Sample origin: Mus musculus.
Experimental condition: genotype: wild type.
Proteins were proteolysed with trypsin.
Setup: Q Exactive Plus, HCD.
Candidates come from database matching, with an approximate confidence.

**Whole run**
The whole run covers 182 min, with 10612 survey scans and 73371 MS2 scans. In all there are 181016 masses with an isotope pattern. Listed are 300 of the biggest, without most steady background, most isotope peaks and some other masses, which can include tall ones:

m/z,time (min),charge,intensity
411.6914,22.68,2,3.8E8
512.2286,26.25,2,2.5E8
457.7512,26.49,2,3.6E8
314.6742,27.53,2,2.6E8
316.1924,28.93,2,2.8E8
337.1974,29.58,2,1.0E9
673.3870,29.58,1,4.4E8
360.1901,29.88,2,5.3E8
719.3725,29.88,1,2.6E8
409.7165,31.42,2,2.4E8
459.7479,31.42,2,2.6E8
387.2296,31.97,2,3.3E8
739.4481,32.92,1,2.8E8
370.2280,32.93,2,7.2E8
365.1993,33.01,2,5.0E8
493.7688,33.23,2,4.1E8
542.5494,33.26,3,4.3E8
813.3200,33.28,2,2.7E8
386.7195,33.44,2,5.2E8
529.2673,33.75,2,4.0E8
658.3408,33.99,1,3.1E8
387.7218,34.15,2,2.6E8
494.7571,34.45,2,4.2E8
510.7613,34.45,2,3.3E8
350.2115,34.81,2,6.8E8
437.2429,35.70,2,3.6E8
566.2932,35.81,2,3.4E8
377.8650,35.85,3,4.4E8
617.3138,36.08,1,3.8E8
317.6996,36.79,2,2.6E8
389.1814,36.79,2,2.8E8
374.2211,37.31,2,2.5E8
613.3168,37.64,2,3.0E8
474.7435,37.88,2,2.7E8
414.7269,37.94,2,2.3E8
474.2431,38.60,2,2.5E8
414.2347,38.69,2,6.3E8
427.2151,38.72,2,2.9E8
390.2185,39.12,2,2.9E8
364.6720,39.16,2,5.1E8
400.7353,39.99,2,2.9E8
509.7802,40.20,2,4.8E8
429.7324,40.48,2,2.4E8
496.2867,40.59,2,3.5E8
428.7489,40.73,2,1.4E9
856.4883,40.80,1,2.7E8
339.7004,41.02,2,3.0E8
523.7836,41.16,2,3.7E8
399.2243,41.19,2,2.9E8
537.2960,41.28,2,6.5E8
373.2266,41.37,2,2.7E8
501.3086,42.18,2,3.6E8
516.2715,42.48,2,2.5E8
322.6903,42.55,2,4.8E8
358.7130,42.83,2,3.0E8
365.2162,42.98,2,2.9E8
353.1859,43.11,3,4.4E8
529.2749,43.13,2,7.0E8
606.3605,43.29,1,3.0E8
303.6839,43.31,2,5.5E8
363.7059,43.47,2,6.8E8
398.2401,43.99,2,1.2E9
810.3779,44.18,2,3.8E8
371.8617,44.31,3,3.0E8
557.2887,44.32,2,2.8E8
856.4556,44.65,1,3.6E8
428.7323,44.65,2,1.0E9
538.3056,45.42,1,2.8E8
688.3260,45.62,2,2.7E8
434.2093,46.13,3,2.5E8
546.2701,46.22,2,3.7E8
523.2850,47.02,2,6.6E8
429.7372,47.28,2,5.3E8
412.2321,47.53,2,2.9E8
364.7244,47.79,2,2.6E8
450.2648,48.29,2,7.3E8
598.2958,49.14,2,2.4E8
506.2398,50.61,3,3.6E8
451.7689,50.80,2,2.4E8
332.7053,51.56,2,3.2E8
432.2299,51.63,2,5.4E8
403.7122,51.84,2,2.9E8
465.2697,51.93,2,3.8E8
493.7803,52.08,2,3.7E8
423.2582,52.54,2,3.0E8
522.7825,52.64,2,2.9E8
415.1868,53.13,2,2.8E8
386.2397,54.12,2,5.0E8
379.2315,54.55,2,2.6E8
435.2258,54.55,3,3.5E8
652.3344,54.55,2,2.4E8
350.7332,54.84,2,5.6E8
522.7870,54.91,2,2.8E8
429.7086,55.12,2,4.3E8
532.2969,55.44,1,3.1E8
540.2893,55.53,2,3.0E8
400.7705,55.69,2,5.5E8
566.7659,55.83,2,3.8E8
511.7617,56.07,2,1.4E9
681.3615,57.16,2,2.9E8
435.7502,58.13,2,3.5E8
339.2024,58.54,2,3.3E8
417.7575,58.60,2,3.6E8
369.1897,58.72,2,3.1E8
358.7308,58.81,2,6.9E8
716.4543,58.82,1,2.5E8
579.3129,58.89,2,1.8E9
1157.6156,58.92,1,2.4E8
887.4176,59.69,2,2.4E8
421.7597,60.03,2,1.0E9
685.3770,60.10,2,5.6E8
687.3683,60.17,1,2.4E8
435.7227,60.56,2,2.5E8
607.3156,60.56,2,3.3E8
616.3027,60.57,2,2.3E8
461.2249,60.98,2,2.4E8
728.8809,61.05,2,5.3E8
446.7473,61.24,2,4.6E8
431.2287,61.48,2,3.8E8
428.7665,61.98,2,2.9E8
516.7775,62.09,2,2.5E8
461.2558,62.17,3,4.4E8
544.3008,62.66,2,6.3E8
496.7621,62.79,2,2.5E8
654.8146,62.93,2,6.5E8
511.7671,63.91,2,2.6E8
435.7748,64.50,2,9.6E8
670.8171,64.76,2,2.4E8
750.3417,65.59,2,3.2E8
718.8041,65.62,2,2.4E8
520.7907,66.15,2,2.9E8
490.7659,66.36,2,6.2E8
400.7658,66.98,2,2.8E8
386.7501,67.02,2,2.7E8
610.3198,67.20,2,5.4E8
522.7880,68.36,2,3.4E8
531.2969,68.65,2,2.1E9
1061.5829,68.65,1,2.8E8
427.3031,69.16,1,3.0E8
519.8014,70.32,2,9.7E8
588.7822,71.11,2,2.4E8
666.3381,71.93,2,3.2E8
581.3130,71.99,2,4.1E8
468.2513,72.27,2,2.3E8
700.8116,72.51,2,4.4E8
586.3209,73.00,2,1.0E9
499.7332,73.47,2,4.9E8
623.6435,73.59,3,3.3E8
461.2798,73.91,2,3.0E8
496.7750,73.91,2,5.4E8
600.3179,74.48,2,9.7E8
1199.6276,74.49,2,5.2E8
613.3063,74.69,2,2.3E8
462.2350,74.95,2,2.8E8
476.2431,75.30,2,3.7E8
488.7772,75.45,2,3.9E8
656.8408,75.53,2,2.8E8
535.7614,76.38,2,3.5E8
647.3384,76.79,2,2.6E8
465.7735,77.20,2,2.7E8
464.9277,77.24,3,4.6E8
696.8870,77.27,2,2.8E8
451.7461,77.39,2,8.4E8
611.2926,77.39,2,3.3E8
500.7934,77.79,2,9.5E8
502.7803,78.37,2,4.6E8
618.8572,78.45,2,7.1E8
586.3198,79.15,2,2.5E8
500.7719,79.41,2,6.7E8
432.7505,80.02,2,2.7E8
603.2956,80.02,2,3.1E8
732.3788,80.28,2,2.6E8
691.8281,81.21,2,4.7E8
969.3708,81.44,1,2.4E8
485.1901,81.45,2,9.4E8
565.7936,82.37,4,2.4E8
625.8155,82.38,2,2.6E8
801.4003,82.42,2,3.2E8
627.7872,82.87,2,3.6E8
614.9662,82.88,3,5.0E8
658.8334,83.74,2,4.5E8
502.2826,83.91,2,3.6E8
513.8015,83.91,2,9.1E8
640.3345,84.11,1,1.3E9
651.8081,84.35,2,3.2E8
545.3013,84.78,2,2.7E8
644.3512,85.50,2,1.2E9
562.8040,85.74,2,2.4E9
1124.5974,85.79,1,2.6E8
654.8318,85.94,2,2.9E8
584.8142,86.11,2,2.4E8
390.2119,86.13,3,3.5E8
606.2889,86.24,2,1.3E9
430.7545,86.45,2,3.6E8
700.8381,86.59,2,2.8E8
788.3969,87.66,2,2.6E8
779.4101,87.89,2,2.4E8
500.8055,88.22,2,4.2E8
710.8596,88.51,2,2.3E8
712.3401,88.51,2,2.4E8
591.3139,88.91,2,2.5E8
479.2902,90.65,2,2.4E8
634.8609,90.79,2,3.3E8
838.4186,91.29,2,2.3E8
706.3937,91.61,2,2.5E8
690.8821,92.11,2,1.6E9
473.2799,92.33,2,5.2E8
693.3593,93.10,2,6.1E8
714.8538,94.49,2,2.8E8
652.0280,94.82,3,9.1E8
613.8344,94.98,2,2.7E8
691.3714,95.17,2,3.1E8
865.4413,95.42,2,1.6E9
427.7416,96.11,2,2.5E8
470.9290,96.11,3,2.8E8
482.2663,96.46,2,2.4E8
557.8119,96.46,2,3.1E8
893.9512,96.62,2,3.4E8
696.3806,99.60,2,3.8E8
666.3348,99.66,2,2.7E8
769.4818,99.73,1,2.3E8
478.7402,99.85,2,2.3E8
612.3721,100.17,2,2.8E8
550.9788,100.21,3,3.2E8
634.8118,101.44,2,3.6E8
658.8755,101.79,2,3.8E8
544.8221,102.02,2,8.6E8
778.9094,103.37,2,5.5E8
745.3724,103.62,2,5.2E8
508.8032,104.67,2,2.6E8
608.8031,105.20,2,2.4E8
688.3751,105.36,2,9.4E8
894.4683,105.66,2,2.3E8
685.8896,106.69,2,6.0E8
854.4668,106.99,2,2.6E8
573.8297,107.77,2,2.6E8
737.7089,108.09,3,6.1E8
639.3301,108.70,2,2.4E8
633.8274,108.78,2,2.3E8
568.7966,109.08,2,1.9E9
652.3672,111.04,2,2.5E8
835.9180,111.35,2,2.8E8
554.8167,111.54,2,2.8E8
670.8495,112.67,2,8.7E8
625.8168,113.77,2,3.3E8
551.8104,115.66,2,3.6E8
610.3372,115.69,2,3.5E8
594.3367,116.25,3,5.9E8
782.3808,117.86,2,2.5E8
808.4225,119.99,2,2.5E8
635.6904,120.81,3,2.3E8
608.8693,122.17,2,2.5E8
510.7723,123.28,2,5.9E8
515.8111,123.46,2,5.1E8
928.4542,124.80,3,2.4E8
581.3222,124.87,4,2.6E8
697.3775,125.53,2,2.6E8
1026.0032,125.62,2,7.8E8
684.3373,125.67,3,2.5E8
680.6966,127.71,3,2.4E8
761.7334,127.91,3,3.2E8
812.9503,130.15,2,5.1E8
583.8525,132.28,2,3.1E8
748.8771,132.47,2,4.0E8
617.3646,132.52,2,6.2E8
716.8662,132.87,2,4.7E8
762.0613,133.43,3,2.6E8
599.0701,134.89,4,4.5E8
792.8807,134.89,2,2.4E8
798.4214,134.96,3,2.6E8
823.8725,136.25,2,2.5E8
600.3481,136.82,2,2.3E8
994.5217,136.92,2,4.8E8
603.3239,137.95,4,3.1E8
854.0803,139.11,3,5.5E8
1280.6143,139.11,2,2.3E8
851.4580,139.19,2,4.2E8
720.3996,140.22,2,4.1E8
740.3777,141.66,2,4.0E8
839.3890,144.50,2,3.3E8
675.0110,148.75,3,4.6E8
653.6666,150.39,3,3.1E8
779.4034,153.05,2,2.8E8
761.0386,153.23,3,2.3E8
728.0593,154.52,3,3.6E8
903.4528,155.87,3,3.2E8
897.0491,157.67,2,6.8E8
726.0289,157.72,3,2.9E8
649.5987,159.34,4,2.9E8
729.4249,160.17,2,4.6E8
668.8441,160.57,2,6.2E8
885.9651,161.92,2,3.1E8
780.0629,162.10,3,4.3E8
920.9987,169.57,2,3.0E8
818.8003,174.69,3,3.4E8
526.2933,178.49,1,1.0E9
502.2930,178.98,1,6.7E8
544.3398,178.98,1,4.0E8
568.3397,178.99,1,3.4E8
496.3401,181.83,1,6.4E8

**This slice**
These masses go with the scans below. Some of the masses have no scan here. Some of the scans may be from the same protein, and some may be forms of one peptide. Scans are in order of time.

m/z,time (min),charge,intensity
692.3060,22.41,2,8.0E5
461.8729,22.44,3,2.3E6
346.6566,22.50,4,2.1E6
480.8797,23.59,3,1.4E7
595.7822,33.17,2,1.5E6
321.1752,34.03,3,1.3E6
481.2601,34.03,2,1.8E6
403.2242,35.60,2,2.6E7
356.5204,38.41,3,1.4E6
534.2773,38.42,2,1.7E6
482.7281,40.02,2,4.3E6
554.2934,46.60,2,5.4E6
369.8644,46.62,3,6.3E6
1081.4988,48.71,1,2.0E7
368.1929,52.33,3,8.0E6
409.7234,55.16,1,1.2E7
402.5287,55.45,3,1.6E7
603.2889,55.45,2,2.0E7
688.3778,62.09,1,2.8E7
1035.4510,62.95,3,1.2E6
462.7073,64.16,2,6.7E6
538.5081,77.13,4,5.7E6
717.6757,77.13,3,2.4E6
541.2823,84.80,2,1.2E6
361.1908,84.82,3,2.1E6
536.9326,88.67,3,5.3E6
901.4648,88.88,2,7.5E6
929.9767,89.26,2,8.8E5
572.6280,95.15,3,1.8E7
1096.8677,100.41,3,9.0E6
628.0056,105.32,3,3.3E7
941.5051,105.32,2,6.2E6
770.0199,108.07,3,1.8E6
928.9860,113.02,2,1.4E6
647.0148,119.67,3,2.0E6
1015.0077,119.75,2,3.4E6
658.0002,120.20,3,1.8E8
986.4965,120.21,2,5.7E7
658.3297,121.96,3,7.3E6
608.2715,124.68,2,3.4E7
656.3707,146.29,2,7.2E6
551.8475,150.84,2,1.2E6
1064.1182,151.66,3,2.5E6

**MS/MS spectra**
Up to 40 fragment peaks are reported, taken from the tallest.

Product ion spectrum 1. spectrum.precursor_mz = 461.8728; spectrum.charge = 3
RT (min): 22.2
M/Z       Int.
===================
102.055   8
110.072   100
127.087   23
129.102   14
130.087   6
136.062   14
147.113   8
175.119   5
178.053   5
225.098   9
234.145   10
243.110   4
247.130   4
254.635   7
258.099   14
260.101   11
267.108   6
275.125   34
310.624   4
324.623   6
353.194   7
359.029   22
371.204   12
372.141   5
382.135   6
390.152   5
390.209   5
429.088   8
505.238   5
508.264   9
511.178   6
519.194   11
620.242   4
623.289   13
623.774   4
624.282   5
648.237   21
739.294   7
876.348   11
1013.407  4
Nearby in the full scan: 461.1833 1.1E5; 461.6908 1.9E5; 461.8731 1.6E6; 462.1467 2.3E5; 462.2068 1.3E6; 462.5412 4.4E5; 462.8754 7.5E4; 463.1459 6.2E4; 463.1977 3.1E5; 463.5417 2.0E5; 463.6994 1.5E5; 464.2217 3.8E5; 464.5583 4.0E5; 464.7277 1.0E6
Candidate: HHEDEIDHHSK - 98%
From: ATPase inhibitor, mitochondrial (Atp5if1, O35143)
Fragment matches:
147.113: y1
234.145: y2
371.204: y3
508.264: y4
254.635: y4^2
623.289: y5
623.774: y10^2
275.125: b2
519.194: b4
260.101: b4^2
648.237: b5
324.623: b5^2
876.348: b7
1013.407: b8
129.102: y1-18
130.087: y1-17
353.194: y3-18
247.130: a2
620.242: a5
225.098: int(HS)
267.108: int(HE)
382.135: int(HED)
390.152: int(DHH)
511.178: int(HEDE)
102.055: imm E
110.072: imm H

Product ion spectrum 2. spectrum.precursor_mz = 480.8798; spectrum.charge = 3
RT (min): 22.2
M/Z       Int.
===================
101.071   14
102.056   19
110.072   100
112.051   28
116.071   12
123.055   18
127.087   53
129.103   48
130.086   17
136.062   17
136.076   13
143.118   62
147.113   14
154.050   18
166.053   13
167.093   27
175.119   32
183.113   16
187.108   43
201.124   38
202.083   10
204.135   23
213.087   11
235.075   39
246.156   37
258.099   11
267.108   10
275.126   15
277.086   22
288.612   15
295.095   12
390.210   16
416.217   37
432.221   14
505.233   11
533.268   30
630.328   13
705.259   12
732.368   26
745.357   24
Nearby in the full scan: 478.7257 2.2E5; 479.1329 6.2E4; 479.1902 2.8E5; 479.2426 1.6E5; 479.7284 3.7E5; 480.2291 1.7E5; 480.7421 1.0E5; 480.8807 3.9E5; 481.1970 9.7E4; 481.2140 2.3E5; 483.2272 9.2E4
Candidate: HHE[Carbamidomethyl]DEIDHHSK - 15%; else HHED[Carbamidomethyl]EIDHHSK - 15%
The peaks do not settle the modification site.
From: ATPase inhibitor, mitochondrial (Atp5if1, O35143), if the peptide is right
Fragment matches for the leading candidate:
147.113: y1
275.126: b2
288.612: b4^2
705.259: b5
129.103: y1-18
130.086: y1-17
102.056: imm E
110.072: imm H

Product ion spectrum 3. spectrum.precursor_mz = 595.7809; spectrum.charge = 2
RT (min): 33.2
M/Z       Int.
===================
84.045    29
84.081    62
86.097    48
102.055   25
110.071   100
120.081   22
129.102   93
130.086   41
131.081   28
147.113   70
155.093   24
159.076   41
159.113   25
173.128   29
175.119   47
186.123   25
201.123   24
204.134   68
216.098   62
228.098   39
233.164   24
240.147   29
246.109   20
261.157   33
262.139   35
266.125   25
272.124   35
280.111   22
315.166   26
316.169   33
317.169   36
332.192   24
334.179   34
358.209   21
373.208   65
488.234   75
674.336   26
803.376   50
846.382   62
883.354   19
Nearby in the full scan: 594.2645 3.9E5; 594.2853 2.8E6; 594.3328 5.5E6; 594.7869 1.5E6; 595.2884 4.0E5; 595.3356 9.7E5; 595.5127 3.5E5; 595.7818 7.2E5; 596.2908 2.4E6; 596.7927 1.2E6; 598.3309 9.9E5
Candidate: SASVSAAEPEDK - 99%
From: Intermembrane lipid transfer protein VPS13A (Vps13a, Q5H8C4)
Fragment matches:
147.113: y1
262.139: y2
488.234: y4
846.382: y8
159.076: b2
246.109: b3
129.102: y1-18
130.086: y1-17
228.098: b3-18
131.081: a2
272.124: int(AAE)
84.045: imm E-18
84.081: imm K-17
102.055: imm E

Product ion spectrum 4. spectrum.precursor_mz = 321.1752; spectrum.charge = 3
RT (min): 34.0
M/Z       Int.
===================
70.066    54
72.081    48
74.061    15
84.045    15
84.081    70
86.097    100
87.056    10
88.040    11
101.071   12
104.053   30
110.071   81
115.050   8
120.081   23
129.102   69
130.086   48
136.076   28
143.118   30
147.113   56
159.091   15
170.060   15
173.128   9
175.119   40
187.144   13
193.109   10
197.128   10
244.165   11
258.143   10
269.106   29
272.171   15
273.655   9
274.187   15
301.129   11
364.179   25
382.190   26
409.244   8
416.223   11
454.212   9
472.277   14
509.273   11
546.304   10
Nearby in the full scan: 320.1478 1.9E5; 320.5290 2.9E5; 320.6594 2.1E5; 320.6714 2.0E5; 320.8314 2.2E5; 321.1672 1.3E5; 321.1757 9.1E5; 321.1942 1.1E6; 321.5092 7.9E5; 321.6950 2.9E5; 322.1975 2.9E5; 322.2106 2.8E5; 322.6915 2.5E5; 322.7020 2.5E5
Candidate: SNTLHYVK - 90%
From: Xaa-Pro aminopeptidase 3 (Xpnpep3, B7ZMP1)
Fragment matches:
147.113: y1
74.061: y1^2
409.244: y3
546.304: y4
273.655: y4^2
129.102: y1-18
130.086: y1-17
72.081: imm V
84.081: imm K-17
86.097: imm L/I
87.056: imm N
110.071: imm H
136.076: imm Y

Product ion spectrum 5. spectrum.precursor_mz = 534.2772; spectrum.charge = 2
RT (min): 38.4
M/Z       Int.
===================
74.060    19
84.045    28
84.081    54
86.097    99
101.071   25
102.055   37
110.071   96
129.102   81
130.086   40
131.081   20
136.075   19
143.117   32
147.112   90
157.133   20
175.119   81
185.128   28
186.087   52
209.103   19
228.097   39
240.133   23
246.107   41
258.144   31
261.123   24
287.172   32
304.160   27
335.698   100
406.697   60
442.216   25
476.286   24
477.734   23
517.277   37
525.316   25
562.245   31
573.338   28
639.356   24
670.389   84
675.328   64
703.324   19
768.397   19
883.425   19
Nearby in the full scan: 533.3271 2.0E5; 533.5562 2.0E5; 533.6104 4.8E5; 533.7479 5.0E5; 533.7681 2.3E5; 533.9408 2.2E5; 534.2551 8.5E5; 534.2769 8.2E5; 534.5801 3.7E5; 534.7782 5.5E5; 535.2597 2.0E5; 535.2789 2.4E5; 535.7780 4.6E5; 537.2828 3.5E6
Candidate: LAAHLEEER - 99%
From: Cortactin-binding protein 2 (Cttnbp2, B9EJA2)
Fragment matches:
175.119: y1
304.160: y2
562.245: y4
675.328: y5
406.697: y6^2
883.425: y7
442.216: y7^2
477.734: y8^2
185.128: b2
157.133: a2
84.045: imm E-18
86.097: imm L/I
102.055: imm E
110.071: imm H

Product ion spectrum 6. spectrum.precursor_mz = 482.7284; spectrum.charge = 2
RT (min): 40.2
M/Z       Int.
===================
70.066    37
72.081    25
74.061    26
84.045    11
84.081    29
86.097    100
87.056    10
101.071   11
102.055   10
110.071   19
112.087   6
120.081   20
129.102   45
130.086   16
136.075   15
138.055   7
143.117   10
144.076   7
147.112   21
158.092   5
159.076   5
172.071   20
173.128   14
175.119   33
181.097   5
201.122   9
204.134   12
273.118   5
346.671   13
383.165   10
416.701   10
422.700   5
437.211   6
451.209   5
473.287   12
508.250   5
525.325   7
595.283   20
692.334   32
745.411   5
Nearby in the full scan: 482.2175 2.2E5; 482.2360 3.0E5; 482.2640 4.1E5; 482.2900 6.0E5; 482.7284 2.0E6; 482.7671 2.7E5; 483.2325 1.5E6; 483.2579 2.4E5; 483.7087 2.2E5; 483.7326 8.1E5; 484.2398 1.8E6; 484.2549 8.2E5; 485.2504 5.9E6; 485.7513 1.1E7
Candidate: [Carbamidomethyl]-GGTPSAFDR - 70%
From: ATP-dependent 6-phosphofructokinase, muscle type (Pfkm, P47857) (or a close relative), if the peptide is right
Fragment matches:
175.119: y1
437.211: y3
508.250: y4
595.283: y5
692.334: y6
346.671: y6^2
172.071: b2
273.118: b3
158.092: y1-17
416.701: y8-18^2
87.056: a1
144.076: a2
70.066: imm P
74.061: imm T
112.087: imm R-17
120.081: imm F

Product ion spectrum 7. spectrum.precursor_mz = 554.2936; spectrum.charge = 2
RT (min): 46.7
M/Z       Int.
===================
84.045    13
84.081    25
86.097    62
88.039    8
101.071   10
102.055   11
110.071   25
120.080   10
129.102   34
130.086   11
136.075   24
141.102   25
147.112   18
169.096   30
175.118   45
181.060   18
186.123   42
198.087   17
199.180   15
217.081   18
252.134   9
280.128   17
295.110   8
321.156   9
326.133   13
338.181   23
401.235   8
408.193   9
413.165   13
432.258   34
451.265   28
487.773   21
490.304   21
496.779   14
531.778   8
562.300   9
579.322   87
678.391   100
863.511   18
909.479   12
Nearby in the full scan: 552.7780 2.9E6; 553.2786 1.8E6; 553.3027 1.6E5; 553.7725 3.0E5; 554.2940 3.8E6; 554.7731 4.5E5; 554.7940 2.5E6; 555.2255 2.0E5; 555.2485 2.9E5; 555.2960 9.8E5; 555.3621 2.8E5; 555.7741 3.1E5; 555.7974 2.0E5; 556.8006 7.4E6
Candidate: DEK[Carbamidomethyl]VQLYR - 90%
From: Cytochrome c oxidase subunit 4 isoform 1, mitochondrial (Cox4i1, P19783)
Fragment matches:
175.118: y1
338.181: y2
451.265: y3
579.322: y4
678.391: y5
863.511: y6
432.258: y6^2
496.779: y7^2
321.156: y2-17
562.300: y4-17
487.773: y7-18^2
413.165: b3-17
88.039: a1
217.081: a2
84.045: imm E-18
86.097: imm L/I
101.071: imm Q
102.055: imm E
136.075: imm Y

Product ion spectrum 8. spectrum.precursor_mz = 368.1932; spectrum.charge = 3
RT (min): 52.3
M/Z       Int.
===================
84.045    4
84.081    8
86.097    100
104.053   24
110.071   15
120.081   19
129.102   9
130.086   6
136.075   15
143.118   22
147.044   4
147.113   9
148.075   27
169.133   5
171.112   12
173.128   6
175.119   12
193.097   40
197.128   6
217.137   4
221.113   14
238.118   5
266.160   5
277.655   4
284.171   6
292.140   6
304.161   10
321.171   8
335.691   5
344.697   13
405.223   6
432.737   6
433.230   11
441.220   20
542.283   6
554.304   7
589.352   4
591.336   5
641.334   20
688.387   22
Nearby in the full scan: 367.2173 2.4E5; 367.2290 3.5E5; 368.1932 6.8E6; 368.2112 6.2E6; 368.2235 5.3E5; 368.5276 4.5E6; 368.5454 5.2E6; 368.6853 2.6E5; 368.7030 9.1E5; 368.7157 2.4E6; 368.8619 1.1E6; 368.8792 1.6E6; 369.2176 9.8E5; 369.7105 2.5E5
Candidate: SNFLHSLER - 40%
From: Acetyl-CoA carboxylase 1 (Acaca, Q5SWU9), if the peptide is right
Fragment matches:
175.119: y1
304.161: y2
641.334: y5
321.171: y5^2
84.045: imm E-18
86.097: imm L/I
110.071: imm H
120.081: imm F

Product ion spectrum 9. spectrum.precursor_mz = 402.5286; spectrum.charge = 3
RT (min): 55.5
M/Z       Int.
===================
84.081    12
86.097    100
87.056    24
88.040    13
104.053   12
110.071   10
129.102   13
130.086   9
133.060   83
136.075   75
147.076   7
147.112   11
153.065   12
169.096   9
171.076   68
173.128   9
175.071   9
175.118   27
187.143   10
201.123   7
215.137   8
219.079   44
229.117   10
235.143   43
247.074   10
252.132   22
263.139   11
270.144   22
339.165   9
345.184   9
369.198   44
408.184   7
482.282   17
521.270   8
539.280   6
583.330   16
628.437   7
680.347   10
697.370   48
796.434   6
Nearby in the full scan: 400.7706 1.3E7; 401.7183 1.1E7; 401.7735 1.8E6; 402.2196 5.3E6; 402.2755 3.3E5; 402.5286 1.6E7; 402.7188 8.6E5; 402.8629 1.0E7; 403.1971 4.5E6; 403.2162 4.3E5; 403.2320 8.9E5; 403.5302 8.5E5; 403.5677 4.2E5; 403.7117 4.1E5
Candidate: DMYVNTIGHR - 99%
From: Enoyl-CoA delta isomerase 1, mitochondrial (Eci1, P42125)
Fragment matches:
175.118: y1
369.198: y3
482.282: y4
583.330: y5
697.370: y6
796.434: y7
247.074: b2
680.347: y6-17
88.040: a1
219.079: a2
187.143: int(TI-28)
215.137: int(TI)
235.143: int(YV-28)
263.139: int(YV)
86.097: imm L/I
87.056: imm N
104.053: imm M
110.071: imm H
136.075: imm Y

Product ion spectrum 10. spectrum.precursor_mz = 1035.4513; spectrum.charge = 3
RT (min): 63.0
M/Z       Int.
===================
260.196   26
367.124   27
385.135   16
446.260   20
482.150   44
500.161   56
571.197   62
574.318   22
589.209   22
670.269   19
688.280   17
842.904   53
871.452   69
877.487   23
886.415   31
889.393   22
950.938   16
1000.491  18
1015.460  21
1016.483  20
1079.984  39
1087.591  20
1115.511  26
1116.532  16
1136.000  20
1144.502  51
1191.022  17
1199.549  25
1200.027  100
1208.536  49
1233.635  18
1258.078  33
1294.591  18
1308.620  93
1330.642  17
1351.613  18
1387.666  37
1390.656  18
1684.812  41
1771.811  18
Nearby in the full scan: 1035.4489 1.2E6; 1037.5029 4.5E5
Candidate: EN[Deamidated]GTDAVQEEEESPAEGSKDEPAEQGELK picked at isotope +1 - 90%
From: Hypoxia up-regulated protein 1 (Hyou1, Q9JKR6)
Fragment matches:
260.196: y2
446.260: y4
574.318: y5
871.452: y8
1000.491: y9
1115.511: y10
1330.642: y12
1387.666: y13
1684.812: y16
842.904: y16^2
1771.811: y17
886.415: y17^2
950.938: y18^2
1015.460: y19^2
1079.984: y20^2
1144.502: y21^2
1208.536: y22^2
1258.078: y23^2
589.209: b6
688.280: b7
1136.000: y21-17^2
1200.027: y22-17^2
385.135: b4-18
500.161: b5-18
571.197: b6-18
670.269: b7-18

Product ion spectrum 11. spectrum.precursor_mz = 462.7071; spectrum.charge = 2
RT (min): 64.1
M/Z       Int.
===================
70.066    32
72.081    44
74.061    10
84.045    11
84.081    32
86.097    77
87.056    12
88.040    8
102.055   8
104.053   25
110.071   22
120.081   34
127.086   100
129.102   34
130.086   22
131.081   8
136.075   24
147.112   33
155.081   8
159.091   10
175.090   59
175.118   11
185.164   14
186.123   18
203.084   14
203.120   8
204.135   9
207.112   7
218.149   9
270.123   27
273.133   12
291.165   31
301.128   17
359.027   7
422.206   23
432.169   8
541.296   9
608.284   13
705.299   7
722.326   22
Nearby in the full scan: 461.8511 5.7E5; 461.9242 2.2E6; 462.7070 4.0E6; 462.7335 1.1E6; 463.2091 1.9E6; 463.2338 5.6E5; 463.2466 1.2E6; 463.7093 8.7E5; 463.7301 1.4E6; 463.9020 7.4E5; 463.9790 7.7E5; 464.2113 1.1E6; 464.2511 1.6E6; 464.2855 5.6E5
Candidate: AMNWMSGK - 99%
From: ATP-dependent 6-phosphofructokinase, muscle type (Pfkm, P47857)
Fragment matches:
147.112: y1
204.135: y2
291.165: y3
422.206: y4
608.284: y5
722.326: y6
203.084: b2
129.102: y1-18
130.086: y1-17
186.123: y2-18
705.299: y6-17
175.090: a2
432.169: int(MNW)
84.081: imm K-17
87.056: imm N
104.053: imm M
159.091: imm W

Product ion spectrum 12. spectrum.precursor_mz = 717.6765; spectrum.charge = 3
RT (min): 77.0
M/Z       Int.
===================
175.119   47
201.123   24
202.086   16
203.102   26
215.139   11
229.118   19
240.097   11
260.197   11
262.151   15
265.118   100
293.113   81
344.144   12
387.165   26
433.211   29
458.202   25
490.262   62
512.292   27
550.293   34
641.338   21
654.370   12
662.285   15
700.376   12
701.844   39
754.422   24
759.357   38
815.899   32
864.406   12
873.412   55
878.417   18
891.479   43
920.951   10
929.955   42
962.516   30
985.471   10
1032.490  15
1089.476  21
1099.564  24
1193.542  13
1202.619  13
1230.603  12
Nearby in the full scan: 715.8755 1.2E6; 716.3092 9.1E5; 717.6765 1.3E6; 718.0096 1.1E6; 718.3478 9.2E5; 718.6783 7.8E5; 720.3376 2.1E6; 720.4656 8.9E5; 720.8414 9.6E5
Candidate: YEIDLDTSDHAHLEHISR - 99%
From: ATP-dependent 6-phosphofructokinase, muscle type (Pfkm, P47857)
Fragment matches:
175.119: y1
262.151: y2
512.292: y4
641.338: y5
754.422: y6
891.479: y7
962.516: y8
1099.564: y9
550.293: y9^2
701.844: y12^2
759.357: y13^2
815.899: y14^2
873.412: y15^2
929.955: y16^2
293.113: b2
864.406: y15-18^2
920.951: y16-18^2
985.471: y17-18^2
265.118: a2
201.123: int(IS)
229.118: int(ID)
344.144: int(DLD)

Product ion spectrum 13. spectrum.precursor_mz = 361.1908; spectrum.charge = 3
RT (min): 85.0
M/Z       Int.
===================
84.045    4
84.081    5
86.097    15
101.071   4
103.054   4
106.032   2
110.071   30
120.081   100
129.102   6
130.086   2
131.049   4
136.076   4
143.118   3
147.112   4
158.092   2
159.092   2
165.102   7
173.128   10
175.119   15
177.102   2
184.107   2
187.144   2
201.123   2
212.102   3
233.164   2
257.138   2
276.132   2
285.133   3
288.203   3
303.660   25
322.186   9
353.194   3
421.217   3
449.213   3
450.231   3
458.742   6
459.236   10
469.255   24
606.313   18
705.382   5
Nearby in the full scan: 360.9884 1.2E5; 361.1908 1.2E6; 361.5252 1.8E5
Candidate: FQTVHFFR - 99%
From: Glyoxalase domain-containing protein 4 (Glod4, Q9CPV4)
Fragment matches:
175.119: y1
322.186: y2
469.255: y3
606.313: y4
303.660: y4^2
705.382: y5
353.194: y5^2
276.132: b2
158.092: y1-17
458.742: y7-18^2
459.236: y7-17^2
173.128: int(TV-28)
201.123: int(TV)
257.138: int(HF-28)
285.133: int(HF)
84.045: imm Q-17
101.071: imm Q
110.071: imm H
120.081: imm F

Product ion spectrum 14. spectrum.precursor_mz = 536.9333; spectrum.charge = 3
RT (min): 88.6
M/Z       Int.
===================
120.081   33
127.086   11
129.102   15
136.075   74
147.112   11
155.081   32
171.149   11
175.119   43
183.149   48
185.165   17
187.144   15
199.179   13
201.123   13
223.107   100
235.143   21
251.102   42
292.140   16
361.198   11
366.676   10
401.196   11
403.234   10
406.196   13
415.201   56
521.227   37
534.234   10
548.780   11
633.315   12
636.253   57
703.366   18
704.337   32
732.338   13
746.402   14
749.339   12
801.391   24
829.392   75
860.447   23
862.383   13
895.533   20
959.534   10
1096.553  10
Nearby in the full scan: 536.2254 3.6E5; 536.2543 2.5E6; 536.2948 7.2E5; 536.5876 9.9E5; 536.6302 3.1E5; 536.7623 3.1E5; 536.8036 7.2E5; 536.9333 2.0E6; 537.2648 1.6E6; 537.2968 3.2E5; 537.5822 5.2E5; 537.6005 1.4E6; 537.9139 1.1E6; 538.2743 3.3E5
Candidate: SYVYGPIPH[Carbamidomethyl]TFDR - 35%
From: Cytochrome c oxidase subunit 4 isoform 1, mitochondrial (Cox4i1, P19783), if the peptide is right
Fragment matches:
175.119: y1
732.338: y5
366.676: y5^2
829.392: y6
415.201: y6^2
1096.553: y9
548.780: y9^2
251.102: b2
406.196: y6-18^2
223.107: a2
127.086: int(GP-28)
155.081: int(GP)
292.140: int(PH[Carbamidomethyl])
120.081: imm F
136.075: imm Y

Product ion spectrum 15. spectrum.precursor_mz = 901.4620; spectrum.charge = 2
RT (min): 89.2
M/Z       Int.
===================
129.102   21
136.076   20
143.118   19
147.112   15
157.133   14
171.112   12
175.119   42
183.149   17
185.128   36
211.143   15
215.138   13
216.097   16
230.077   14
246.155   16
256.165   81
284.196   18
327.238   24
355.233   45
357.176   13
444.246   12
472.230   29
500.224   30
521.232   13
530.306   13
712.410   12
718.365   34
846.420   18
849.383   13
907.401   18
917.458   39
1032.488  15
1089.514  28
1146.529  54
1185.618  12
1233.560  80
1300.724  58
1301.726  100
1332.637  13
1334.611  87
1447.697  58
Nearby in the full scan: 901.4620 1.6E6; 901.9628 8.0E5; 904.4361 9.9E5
Candidate: AIAVLTSGGDAQGMNAAVR - 99%
From: ATP-dependent 6-phosphofructokinase, muscle type (Pfkm, P47857)
Fragment matches:
175.119: y1
530.306: y5
718.365: y7
846.420: y8
917.458: y9
1032.488: y10
1089.514: y11
1146.529: y12
1233.560: y13
1334.611: y14
1447.697: y15
185.128: b2
256.165: b3
355.233: b4
157.133: a2
327.238: a4
143.118: int(AV-28)
171.112: int(AV)
215.138: int(LT)
230.077: int(GGD)
284.196: int(IAV)

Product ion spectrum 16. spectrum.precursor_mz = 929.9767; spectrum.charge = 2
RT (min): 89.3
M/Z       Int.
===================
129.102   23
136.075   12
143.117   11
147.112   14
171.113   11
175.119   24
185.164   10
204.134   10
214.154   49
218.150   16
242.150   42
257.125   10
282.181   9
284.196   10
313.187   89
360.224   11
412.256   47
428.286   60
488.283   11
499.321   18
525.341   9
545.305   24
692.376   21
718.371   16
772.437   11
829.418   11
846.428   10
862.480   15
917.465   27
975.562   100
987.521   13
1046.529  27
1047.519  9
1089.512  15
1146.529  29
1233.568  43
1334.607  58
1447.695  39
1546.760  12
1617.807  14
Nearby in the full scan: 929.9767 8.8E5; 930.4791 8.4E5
Relative to scan 15, this peptide measures about 57.03 Da heavier. The peaks in common include that scan's y7, y8, y9, y11, y12, y13, y14 and y15. Shifted by that mass: scan 15's b3 to 313.187, b4 to 412.256.
Candidate: [Carbamidomethyl]-AIAVLTSGGDAQGMNAAVR - 70%
From: ATP-dependent 6-phosphofructokinase, muscle type (Pfkm, P47857), if the peptide is right
Fragment matches:
175.119: y1
718.371: y7
846.428: y8
917.465: y9
1089.512: y11
1146.529: y12
1233.568: y13
1334.607: y14
1447.695: y15
1546.760: y16
1617.807: y17
242.150: b2
313.187: b3
412.256: b4
525.341: b5
214.154: a2
143.117: int(AV-28)
171.113: int(AV)
257.125: int(AQG)
284.196: int(IAV)

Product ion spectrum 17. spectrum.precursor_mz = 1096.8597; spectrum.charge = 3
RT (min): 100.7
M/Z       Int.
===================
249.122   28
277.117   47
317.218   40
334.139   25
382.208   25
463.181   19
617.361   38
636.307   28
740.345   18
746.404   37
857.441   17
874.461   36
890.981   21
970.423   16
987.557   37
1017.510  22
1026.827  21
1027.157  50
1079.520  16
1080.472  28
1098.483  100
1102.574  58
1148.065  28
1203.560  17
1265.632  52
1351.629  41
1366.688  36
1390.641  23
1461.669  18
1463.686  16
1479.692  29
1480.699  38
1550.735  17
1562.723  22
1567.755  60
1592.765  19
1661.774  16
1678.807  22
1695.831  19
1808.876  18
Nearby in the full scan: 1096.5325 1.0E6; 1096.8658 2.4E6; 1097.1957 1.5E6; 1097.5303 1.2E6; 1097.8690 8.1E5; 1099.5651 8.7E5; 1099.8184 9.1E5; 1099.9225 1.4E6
Candidate: FEGEPATHTQPGVQLQSNTYDLQESNVGLK picked at isotope +1 - 85%
From: Septin-6 (Septin6, Q9R1T4)
Fragment matches:
317.218: y3
617.361: y6
746.404: y7
874.461: y8
1102.574: y10
1265.632: y11
1366.688: y12
1567.755: y14
1695.831: y15
277.117: b2
334.139: b3
463.181: b4
970.423: b9
1098.483: b10
1351.629: b13
1479.692: b14
740.345: b14^2
1592.765: b15
857.441: y8-17
1463.686: y13-17
1550.735: y14-17
1080.472: b10-18
1461.669: b14-18
1562.723: b29-17^2
249.122: a2
382.208: int(QPGV)
636.307: int(PATHTQ)
1480.699: b14 iso1

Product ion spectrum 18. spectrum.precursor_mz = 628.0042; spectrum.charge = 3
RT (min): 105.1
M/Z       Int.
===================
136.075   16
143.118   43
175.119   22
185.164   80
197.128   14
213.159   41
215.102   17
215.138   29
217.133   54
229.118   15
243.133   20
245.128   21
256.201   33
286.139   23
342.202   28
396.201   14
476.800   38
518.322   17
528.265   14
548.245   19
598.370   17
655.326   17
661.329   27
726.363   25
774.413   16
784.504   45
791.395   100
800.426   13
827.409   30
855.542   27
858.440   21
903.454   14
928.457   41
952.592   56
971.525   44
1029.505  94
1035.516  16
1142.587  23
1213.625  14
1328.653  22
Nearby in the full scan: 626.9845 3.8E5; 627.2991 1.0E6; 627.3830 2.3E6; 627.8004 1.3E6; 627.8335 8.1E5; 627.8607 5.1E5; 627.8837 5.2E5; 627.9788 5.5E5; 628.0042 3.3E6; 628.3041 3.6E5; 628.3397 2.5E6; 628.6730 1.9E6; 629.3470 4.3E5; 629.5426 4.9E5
Candidate: IVEIVDAITTTAQSHQR - 99%
From: ATP-dependent 6-phosphofructokinase, muscle type (Pfkm, P47857)
Fragment matches:
175.119: y1
655.326: y5
726.363: y6
827.409: y7
928.457: y8
1029.505: y9
1142.587: y10
1213.625: y11
1328.653: y12
213.159: b2
342.202: b3
185.164: a2
286.139: int(VDA)

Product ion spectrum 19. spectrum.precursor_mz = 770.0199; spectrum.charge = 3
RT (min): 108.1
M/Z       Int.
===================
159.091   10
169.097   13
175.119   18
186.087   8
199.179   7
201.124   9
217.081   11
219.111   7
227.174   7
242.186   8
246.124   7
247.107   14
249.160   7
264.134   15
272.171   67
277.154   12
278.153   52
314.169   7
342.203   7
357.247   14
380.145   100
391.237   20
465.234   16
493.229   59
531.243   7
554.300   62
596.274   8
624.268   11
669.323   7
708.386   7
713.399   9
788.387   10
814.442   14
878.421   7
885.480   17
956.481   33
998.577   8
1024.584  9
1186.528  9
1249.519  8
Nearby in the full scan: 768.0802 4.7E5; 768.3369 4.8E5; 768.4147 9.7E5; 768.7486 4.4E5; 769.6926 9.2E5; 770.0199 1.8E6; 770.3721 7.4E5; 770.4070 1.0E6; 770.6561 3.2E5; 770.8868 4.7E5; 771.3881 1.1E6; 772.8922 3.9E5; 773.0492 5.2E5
Candidate: no reliable match

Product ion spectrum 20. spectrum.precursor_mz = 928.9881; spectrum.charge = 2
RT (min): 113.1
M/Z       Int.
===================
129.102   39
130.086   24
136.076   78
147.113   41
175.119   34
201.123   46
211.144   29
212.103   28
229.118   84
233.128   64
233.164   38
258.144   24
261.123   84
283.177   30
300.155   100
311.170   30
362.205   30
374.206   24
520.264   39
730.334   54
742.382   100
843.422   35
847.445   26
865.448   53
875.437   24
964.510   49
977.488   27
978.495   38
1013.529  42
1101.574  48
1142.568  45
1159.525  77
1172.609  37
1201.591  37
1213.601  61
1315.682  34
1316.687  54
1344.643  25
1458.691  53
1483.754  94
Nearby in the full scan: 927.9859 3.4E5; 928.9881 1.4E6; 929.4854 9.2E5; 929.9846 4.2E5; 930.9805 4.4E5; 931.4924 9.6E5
Candidate: YPLPDVAHVTMLSASQK - 99%
From: Cytochrome c oxidase subunit 4 isoform 1, mitochondrial (Cox4i1, P19783)
Fragment matches:
147.113: y1
362.205: y3
520.264: y5
865.448: y8
964.510: y9
1101.574: y10
1172.609: y11
1483.754: y14
742.382: y14^2
847.445: y16^2
261.123: b2
374.206: b3
129.102: y1-18
130.086: y1-17
258.144: y2-17
875.437: b8-18
233.128: a2
201.123: int(VT)
211.144: int(PL)
136.076: imm Y

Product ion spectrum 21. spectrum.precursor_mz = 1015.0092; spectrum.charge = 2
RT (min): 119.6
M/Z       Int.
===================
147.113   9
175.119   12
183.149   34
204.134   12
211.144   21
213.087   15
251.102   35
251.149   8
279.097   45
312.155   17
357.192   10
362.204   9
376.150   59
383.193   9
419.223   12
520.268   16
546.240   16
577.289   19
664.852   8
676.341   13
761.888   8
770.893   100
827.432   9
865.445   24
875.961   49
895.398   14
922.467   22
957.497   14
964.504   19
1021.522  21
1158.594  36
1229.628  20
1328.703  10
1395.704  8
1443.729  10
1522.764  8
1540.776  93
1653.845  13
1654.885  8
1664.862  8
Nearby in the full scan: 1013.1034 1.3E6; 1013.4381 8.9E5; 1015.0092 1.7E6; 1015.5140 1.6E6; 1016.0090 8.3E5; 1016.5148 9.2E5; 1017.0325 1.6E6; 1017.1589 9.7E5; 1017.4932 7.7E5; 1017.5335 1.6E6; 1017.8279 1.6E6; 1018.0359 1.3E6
Against scan 20, the neutral mass is about 172.04 Da heavier. The peaks in common include scan 20's y1, y3, y5, y8 and y9.
Candidate: DYPLPDVAH[Carbamidomethyl]VTMLSASQK - 55%; else DYPLPDVAHVTM[Carbamidomethyl]LSASQK - 10%
The peaks do not settle the modification site.
From: Cytochrome c oxidase subunit 4 isoform 1, mitochondrial (Cox4i1, P19783), if the peptide is right
Fragment matches for the leading candidate:
147.113: y1
362.204: y3
520.268: y5
865.445: y8
964.504: y9
1158.594: y10
1229.628: y11
1328.703: y12
664.852: y12^2
1443.729: y13
1540.776: y14
770.893: y14^2
827.432: y15^2
875.961: y16^2
957.497: y17^2
279.097: b2
376.150: b3
1522.764: y14-18
761.888: y14-18^2
251.102: a2
183.149: int(PL-28)
211.144: int(PL)
213.087: int(PD)
312.155: int(PDV)
383.193: int(PDVA)
676.341: int(PDVAH[Carbamidomethyl]V)

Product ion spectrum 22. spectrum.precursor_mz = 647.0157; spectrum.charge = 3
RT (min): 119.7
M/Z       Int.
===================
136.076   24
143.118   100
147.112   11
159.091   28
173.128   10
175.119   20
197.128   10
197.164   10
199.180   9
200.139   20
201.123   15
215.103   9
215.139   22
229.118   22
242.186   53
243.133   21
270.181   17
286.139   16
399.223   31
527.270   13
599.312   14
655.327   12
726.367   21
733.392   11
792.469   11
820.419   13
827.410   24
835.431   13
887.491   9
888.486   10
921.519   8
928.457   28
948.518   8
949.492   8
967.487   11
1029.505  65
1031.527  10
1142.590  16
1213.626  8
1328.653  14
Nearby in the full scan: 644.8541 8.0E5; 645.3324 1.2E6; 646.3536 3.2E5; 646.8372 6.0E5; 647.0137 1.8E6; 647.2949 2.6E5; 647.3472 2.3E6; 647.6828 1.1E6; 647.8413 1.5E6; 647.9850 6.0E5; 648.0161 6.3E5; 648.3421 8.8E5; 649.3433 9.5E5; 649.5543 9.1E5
Relative to scan 18, this peptide measures about 57.03 Da heavier. Recurring here: scan 18's y5, y6, y7, y8, y9, y10, y11 and y12.
Candidate: [Carbamidomethyl]-IVEIVDAITTTAQSHQR - 65%
From: ATP-dependent 6-phosphofructokinase, muscle type (Pfkm, P47857), if the peptide is right
Fragment matches:
175.119: y1
527.270: y4
655.327: y5
726.367: y6
827.410: y7
928.457: y8
1029.505: y9
1142.590: y10
1213.626: y11
1328.653: y12
835.431: y15^2
270.181: b2
399.223: b3
143.118: a1
242.186: a2
197.128: int(IT-18)
201.123: int(VE-28)
215.103: int(VD)
215.139: int(IT)
229.118: int(VE)
243.133: int(EI)
286.139: int(VDA)

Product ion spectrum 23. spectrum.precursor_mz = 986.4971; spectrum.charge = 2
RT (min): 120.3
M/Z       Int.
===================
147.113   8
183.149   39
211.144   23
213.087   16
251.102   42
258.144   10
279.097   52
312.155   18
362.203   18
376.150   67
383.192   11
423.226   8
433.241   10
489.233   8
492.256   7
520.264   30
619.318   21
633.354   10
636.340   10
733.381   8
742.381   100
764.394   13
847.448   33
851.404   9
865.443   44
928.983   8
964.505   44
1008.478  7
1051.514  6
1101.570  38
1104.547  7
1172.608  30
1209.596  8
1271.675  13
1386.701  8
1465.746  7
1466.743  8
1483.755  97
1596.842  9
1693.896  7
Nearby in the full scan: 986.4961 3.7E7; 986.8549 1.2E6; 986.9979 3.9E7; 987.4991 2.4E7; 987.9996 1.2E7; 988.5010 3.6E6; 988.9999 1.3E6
Relative to scan 20, this peptide measures about 115.02 Da heavier. Recurring here: scan 20's y3, y8, y9, y10, y11, y14, y14^2 and y16^2. Moved by the same mass: that scan's b2 to 376.150 (b3 here), b3 to 489.233 (b4 here).
Candidate: DYPLPDVAHVTMLSASQK - 99%
From: Cytochrome c oxidase subunit 4 isoform 1, mitochondrial (Cox4i1, P19783)
Fragment matches:
147.113: y1
362.203: y3
433.241: y4
633.354: y6
764.394: y7
865.443: y8
964.505: y9
1101.570: y10
1172.608: y11
1271.675: y12
636.340: y12^2
1386.701: y13
1483.755: y14
742.381: y14^2
1596.842: y15
1693.896: y16
847.448: y16^2
928.983: y17^2
279.097: b2
376.150: b3
489.233: b4
1008.478: b9
258.144: y2-17
1465.746: y14-18
733.381: y14-18^2
251.102: a2
183.149: int(PL-28)
211.144: int(PL)
213.087: int(PD)
312.155: int(PDV)
383.192: int(PDVA)
423.226: int(PLPD)
619.318: int(PDVAHV)
1466.743: y14-18 iso1

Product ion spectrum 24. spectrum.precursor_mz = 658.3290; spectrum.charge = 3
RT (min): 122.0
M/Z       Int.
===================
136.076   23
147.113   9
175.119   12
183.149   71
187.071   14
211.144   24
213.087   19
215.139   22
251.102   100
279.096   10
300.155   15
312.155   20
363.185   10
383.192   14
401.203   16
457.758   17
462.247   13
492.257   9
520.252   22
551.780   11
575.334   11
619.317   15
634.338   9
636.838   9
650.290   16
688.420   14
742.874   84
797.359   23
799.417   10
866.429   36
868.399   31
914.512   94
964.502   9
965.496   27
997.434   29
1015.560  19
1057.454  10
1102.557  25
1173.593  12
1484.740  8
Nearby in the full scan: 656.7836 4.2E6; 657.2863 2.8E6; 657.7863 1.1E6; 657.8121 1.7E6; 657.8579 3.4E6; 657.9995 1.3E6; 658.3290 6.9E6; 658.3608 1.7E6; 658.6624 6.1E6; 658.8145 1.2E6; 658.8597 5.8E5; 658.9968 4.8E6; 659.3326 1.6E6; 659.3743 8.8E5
Against scan 23, the neutral mass is about 0.99 Da heavier. Recurring here: scan 23's b2 and y1. Moved by the same mass: scan 23's y3 to 363.185, y6 to 634.338, y8 to 866.429, y9 to 965.496, y10 to 1102.557.
Candidate: DYPLPDVAHVTMLSASQ[Deamidated]K - 95%
From: Cytochrome c oxidase subunit 4 isoform 1, mitochondrial (Cox4i1, P19783)
Fragment matches:
147.113: y1
363.185: y3
634.338: y6
383.192: y7^2
866.429: y8
965.496: y9
1102.557: y10
551.780: y10^2
1173.593: y11
636.838: y12^2
1484.740: y14
742.874: y14^2
799.417: y15^2
279.096: b2
251.102: a2
183.149: int(PL-28)
211.144: int(PL)
213.087: int(PD)
312.155: int(PDV)
520.252: int(PDVAH)
619.317: int(PDVAHV)
136.076: imm Y

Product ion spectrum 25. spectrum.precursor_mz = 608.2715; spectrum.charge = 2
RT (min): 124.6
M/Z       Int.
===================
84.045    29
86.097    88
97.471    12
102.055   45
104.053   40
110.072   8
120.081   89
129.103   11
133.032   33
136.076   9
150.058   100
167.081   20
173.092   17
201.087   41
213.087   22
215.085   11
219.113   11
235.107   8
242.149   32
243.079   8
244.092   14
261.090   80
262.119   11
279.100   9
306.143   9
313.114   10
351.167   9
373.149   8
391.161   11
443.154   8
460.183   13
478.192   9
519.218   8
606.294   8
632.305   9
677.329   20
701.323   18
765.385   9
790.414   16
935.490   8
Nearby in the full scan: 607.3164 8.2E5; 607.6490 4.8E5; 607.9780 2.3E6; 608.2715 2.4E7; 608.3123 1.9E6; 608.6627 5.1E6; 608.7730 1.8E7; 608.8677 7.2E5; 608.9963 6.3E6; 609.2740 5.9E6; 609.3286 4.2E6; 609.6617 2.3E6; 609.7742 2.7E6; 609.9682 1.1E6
Candidate: IQFNESFAEM - 75%
From: Cytochrome c oxidase subunit 4 isoform 1, mitochondrial (Cox4i1, P19783), if the peptide is right
Fragment matches:
150.058: y1
279.100: y2
242.149: b2
632.305: b5
261.090: y2-18
701.323: b6-18
173.092: int(AE-28)
201.087: int(AE)
219.113: int(FA)
235.107: int(SF)
244.092: int(NE)
262.119: int(FN)
306.143: int(SFA)
373.149: int(FNE-18)
391.161: int(FNE)
478.192: int(FNES)
519.218: int(QFNE)
84.045: imm E-18
86.097: imm L/I
102.055: imm E
104.053: imm M
120.081: imm F

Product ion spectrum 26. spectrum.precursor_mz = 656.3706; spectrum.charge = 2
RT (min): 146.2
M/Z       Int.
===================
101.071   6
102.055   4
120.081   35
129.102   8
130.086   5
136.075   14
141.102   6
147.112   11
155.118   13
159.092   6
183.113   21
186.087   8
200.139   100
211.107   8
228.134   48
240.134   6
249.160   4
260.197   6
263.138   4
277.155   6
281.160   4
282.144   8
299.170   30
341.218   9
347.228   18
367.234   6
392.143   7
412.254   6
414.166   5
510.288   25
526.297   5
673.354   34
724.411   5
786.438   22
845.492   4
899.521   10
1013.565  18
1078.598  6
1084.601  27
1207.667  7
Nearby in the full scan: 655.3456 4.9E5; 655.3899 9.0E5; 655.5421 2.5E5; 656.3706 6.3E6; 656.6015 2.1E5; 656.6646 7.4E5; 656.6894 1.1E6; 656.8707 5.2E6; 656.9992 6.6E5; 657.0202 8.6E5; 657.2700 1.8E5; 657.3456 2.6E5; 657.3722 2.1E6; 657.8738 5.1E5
Candidate: NLAAPAEGQTVLK - 50%
Fragment matches:
147.112: y1
260.197: y2
1013.565: y10
1084.601: y11
228.134: b2
299.170: b3
129.102: y1-18
130.086: y1-17
211.107: b2-17
281.160: b3-18
282.144: b3-17
200.139: a2
186.087: int(GQ)
240.134: int(AAP)
101.071: imm Q
102.055: imm E

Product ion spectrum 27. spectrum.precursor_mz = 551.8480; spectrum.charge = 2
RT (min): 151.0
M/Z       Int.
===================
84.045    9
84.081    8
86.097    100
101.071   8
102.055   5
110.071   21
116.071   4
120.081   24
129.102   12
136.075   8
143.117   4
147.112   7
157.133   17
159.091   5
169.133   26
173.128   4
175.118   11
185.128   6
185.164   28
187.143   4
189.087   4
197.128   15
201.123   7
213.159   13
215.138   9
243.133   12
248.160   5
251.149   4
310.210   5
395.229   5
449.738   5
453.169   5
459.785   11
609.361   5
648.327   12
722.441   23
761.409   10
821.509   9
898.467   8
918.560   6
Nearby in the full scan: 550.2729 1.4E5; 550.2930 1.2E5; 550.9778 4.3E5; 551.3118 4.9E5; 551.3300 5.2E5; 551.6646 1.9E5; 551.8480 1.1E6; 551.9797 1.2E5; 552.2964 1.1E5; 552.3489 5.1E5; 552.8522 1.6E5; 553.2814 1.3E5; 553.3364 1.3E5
Candidate: ALPVLTLFTK - 99%
From: Glutaredoxin-like protein C5orf63 homolog (Q9CWB7)
Fragment matches:
147.112: y1
248.160: y2
395.229: y3
609.361: y5
722.441: y6
821.509: y7
918.560: y8
459.785: y8^2
185.128: b2
129.102: y1-18
157.133: a2
169.133: int(PV-28)
185.164: int(VL-28)
187.143: int(LT-28)
197.128: int(PV)
213.159: int(VL)
215.138: int(LT)
310.210: int(LPV)
84.081: imm K-17
86.097: imm L/I
120.081: imm F

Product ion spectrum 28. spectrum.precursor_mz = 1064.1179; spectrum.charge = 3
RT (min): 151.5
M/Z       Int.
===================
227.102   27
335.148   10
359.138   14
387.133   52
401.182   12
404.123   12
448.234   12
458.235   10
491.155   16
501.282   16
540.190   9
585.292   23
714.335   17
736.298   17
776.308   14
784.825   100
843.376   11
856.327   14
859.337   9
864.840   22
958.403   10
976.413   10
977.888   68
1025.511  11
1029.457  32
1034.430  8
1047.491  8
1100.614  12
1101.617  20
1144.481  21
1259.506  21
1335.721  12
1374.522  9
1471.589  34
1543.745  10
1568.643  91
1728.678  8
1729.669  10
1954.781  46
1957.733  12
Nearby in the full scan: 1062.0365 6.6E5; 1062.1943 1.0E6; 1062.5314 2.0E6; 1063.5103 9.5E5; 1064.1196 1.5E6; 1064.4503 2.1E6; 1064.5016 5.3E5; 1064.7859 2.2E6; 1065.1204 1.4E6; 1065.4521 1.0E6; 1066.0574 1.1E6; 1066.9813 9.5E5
Candidate: SLSC[Carbamidomethyl]GADWVFIPEC[Carbamidomethyl]PPDDDWEEHLC[Carbamidomethyl]R - 99%
From: ATP-dependent 6-phosphofructokinase, muscle type (Pfkm, P47857)
Fragment matches:
335.148: y2
448.234: y3
585.292: y4
714.335: y5
843.376: y6
1029.457: y7
1144.481: y8
1259.506: y9
1471.589: y11
736.298: y11^2
1568.643: y12
784.825: y12^2
1728.678: y13
864.840: y13^2
1954.781: y15
977.888: y15^2
1034.430: y16^2
976.413: b9
776.308: y12-17^2
856.327: y13-17^2
859.337: b8-18
958.403: b9-18
227.102: int(PE)
387.133: int(PEC[Carbamidomethyl])
401.182: int(DWV)
404.123: int(C[Carbamidomethyl]GAD)
540.190: int(PPDDD)
1729.669: y13 iso1

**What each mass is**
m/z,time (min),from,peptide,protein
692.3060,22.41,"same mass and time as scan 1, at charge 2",HHEDEIDHHSK,Atp5if1
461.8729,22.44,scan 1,HHEDEIDHHSK,Atp5if1
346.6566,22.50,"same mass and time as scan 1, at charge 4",HHEDEIDHHSK,Atp5if1
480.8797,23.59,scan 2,HHE[Carbamidomethyl]DEIDHHSK (only a guess),"Atp5if1, if the peptide is right"
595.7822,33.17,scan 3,SASVSAAEPEDK,Vps13a
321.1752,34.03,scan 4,SNTLHYVK,Xpnpep3
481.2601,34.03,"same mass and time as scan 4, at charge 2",SNTLHYVK,Xpnpep3
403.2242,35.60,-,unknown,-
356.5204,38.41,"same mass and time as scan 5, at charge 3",LAAHLEEER,Cttnbp2
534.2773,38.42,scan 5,LAAHLEEER,Cttnbp2
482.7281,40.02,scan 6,[Carbamidomethyl]-GGTPSAFDR (uncertain),"Pfkm (or a close relative), if the peptide is right"
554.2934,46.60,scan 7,DEK[Carbamidomethyl]VQLYR,Cox4i1
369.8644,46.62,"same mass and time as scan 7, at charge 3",DEK[Carbamidomethyl]VQLYR,Cox4i1
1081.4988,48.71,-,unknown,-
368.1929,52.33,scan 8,SNFLHSLER (only a guess),"Acaca, if the peptide is right"
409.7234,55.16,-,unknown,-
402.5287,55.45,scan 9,DMYVNTIGHR,Eci1
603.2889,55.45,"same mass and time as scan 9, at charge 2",DMYVNTIGHR,Eci1
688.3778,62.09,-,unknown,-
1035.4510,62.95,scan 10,EN[Deamidated]GTDAVQEEEESPAEGSKDEPAEQGELK picked at isotope +1,Hyou1
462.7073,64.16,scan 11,AMNWMSGK,Pfkm
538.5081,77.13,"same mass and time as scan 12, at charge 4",YEIDLDTSDHAHLEHISR,Pfkm
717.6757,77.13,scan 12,YEIDLDTSDHAHLEHISR,Pfkm
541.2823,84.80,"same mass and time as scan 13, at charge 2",FQTVHFFR,Glod4
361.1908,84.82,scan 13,FQTVHFFR,Glod4
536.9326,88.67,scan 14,SYVYGPIPH[Carbamidomethyl]TFDR (only a guess),"Cox4i1, if the peptide is right"
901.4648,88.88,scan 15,AIAVLTSGGDAQGMNAAVR,Pfkm
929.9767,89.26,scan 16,[Carbamidomethyl]-AIAVLTSGGDAQGMNAAVR (uncertain),"Pfkm, if the peptide is right"
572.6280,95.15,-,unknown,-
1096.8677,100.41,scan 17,FEGEPATHTQPGVQLQSNTYDLQESNVGLK picked at isotope +1,Septin6
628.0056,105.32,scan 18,IVEIVDAITTTAQSHQR,Pfkm
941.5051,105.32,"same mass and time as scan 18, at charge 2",IVEIVDAITTTAQSHQR,Pfkm
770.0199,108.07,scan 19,unknown,-
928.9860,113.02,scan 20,YPLPDVAHVTMLSASQK,Cox4i1
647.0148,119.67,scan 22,[Carbamidomethyl]-IVEIVDAITTTAQSHQR (uncertain),"Pfkm, if the peptide is right"
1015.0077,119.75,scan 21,DYPLPDVAH[Carbamidomethyl]VTMLSASQK (uncertain),"Cox4i1, if the peptide is right"
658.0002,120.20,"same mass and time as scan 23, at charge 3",DYPLPDVAHVTMLSASQK,Cox4i1
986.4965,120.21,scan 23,DYPLPDVAHVTMLSASQK,Cox4i1
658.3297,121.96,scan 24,DYPLPDVAHVTMLSASQ[Deamidated]K,Cox4i1
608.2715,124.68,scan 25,IQFNESFAEM (uncertain),"Cox4i1, if the peptide is right"
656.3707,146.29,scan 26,NLAAPAEGQTVLK (uncertain),-
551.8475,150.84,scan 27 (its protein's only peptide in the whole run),ALPVLTLFTK,Glutaredoxin-like protein C5orf63 homolog (Q9CWB7) (rests on one peptide)
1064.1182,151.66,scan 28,SLSC[Carbamidomethyl]GADWVFIPEC[Carbamidomethyl]PPDDDWEEHLC[Carbamidomethyl]R,Pfkm

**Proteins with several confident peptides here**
- Scans 7, 20, 23 and 24: 3 peptides of Cytochrome c oxidase subunit 4 isoform 1, mitochondrial (Cox4i1, P19783). These scans cover residues 43-60 and 76-83 of its 169 residues. Scans 14, 21 and 25 may belong here too.
- Scans 11, 12, 15, 18 and 28: 5 peptides of ATP-dependent 6-phosphofructokinase, muscle type (Pfkm, P47857). These scans cover residues 17-35, 185-201, 220-245, 683-690 and 755-772 of its 780 residues. Scans 6, 16 and 22 may belong here too.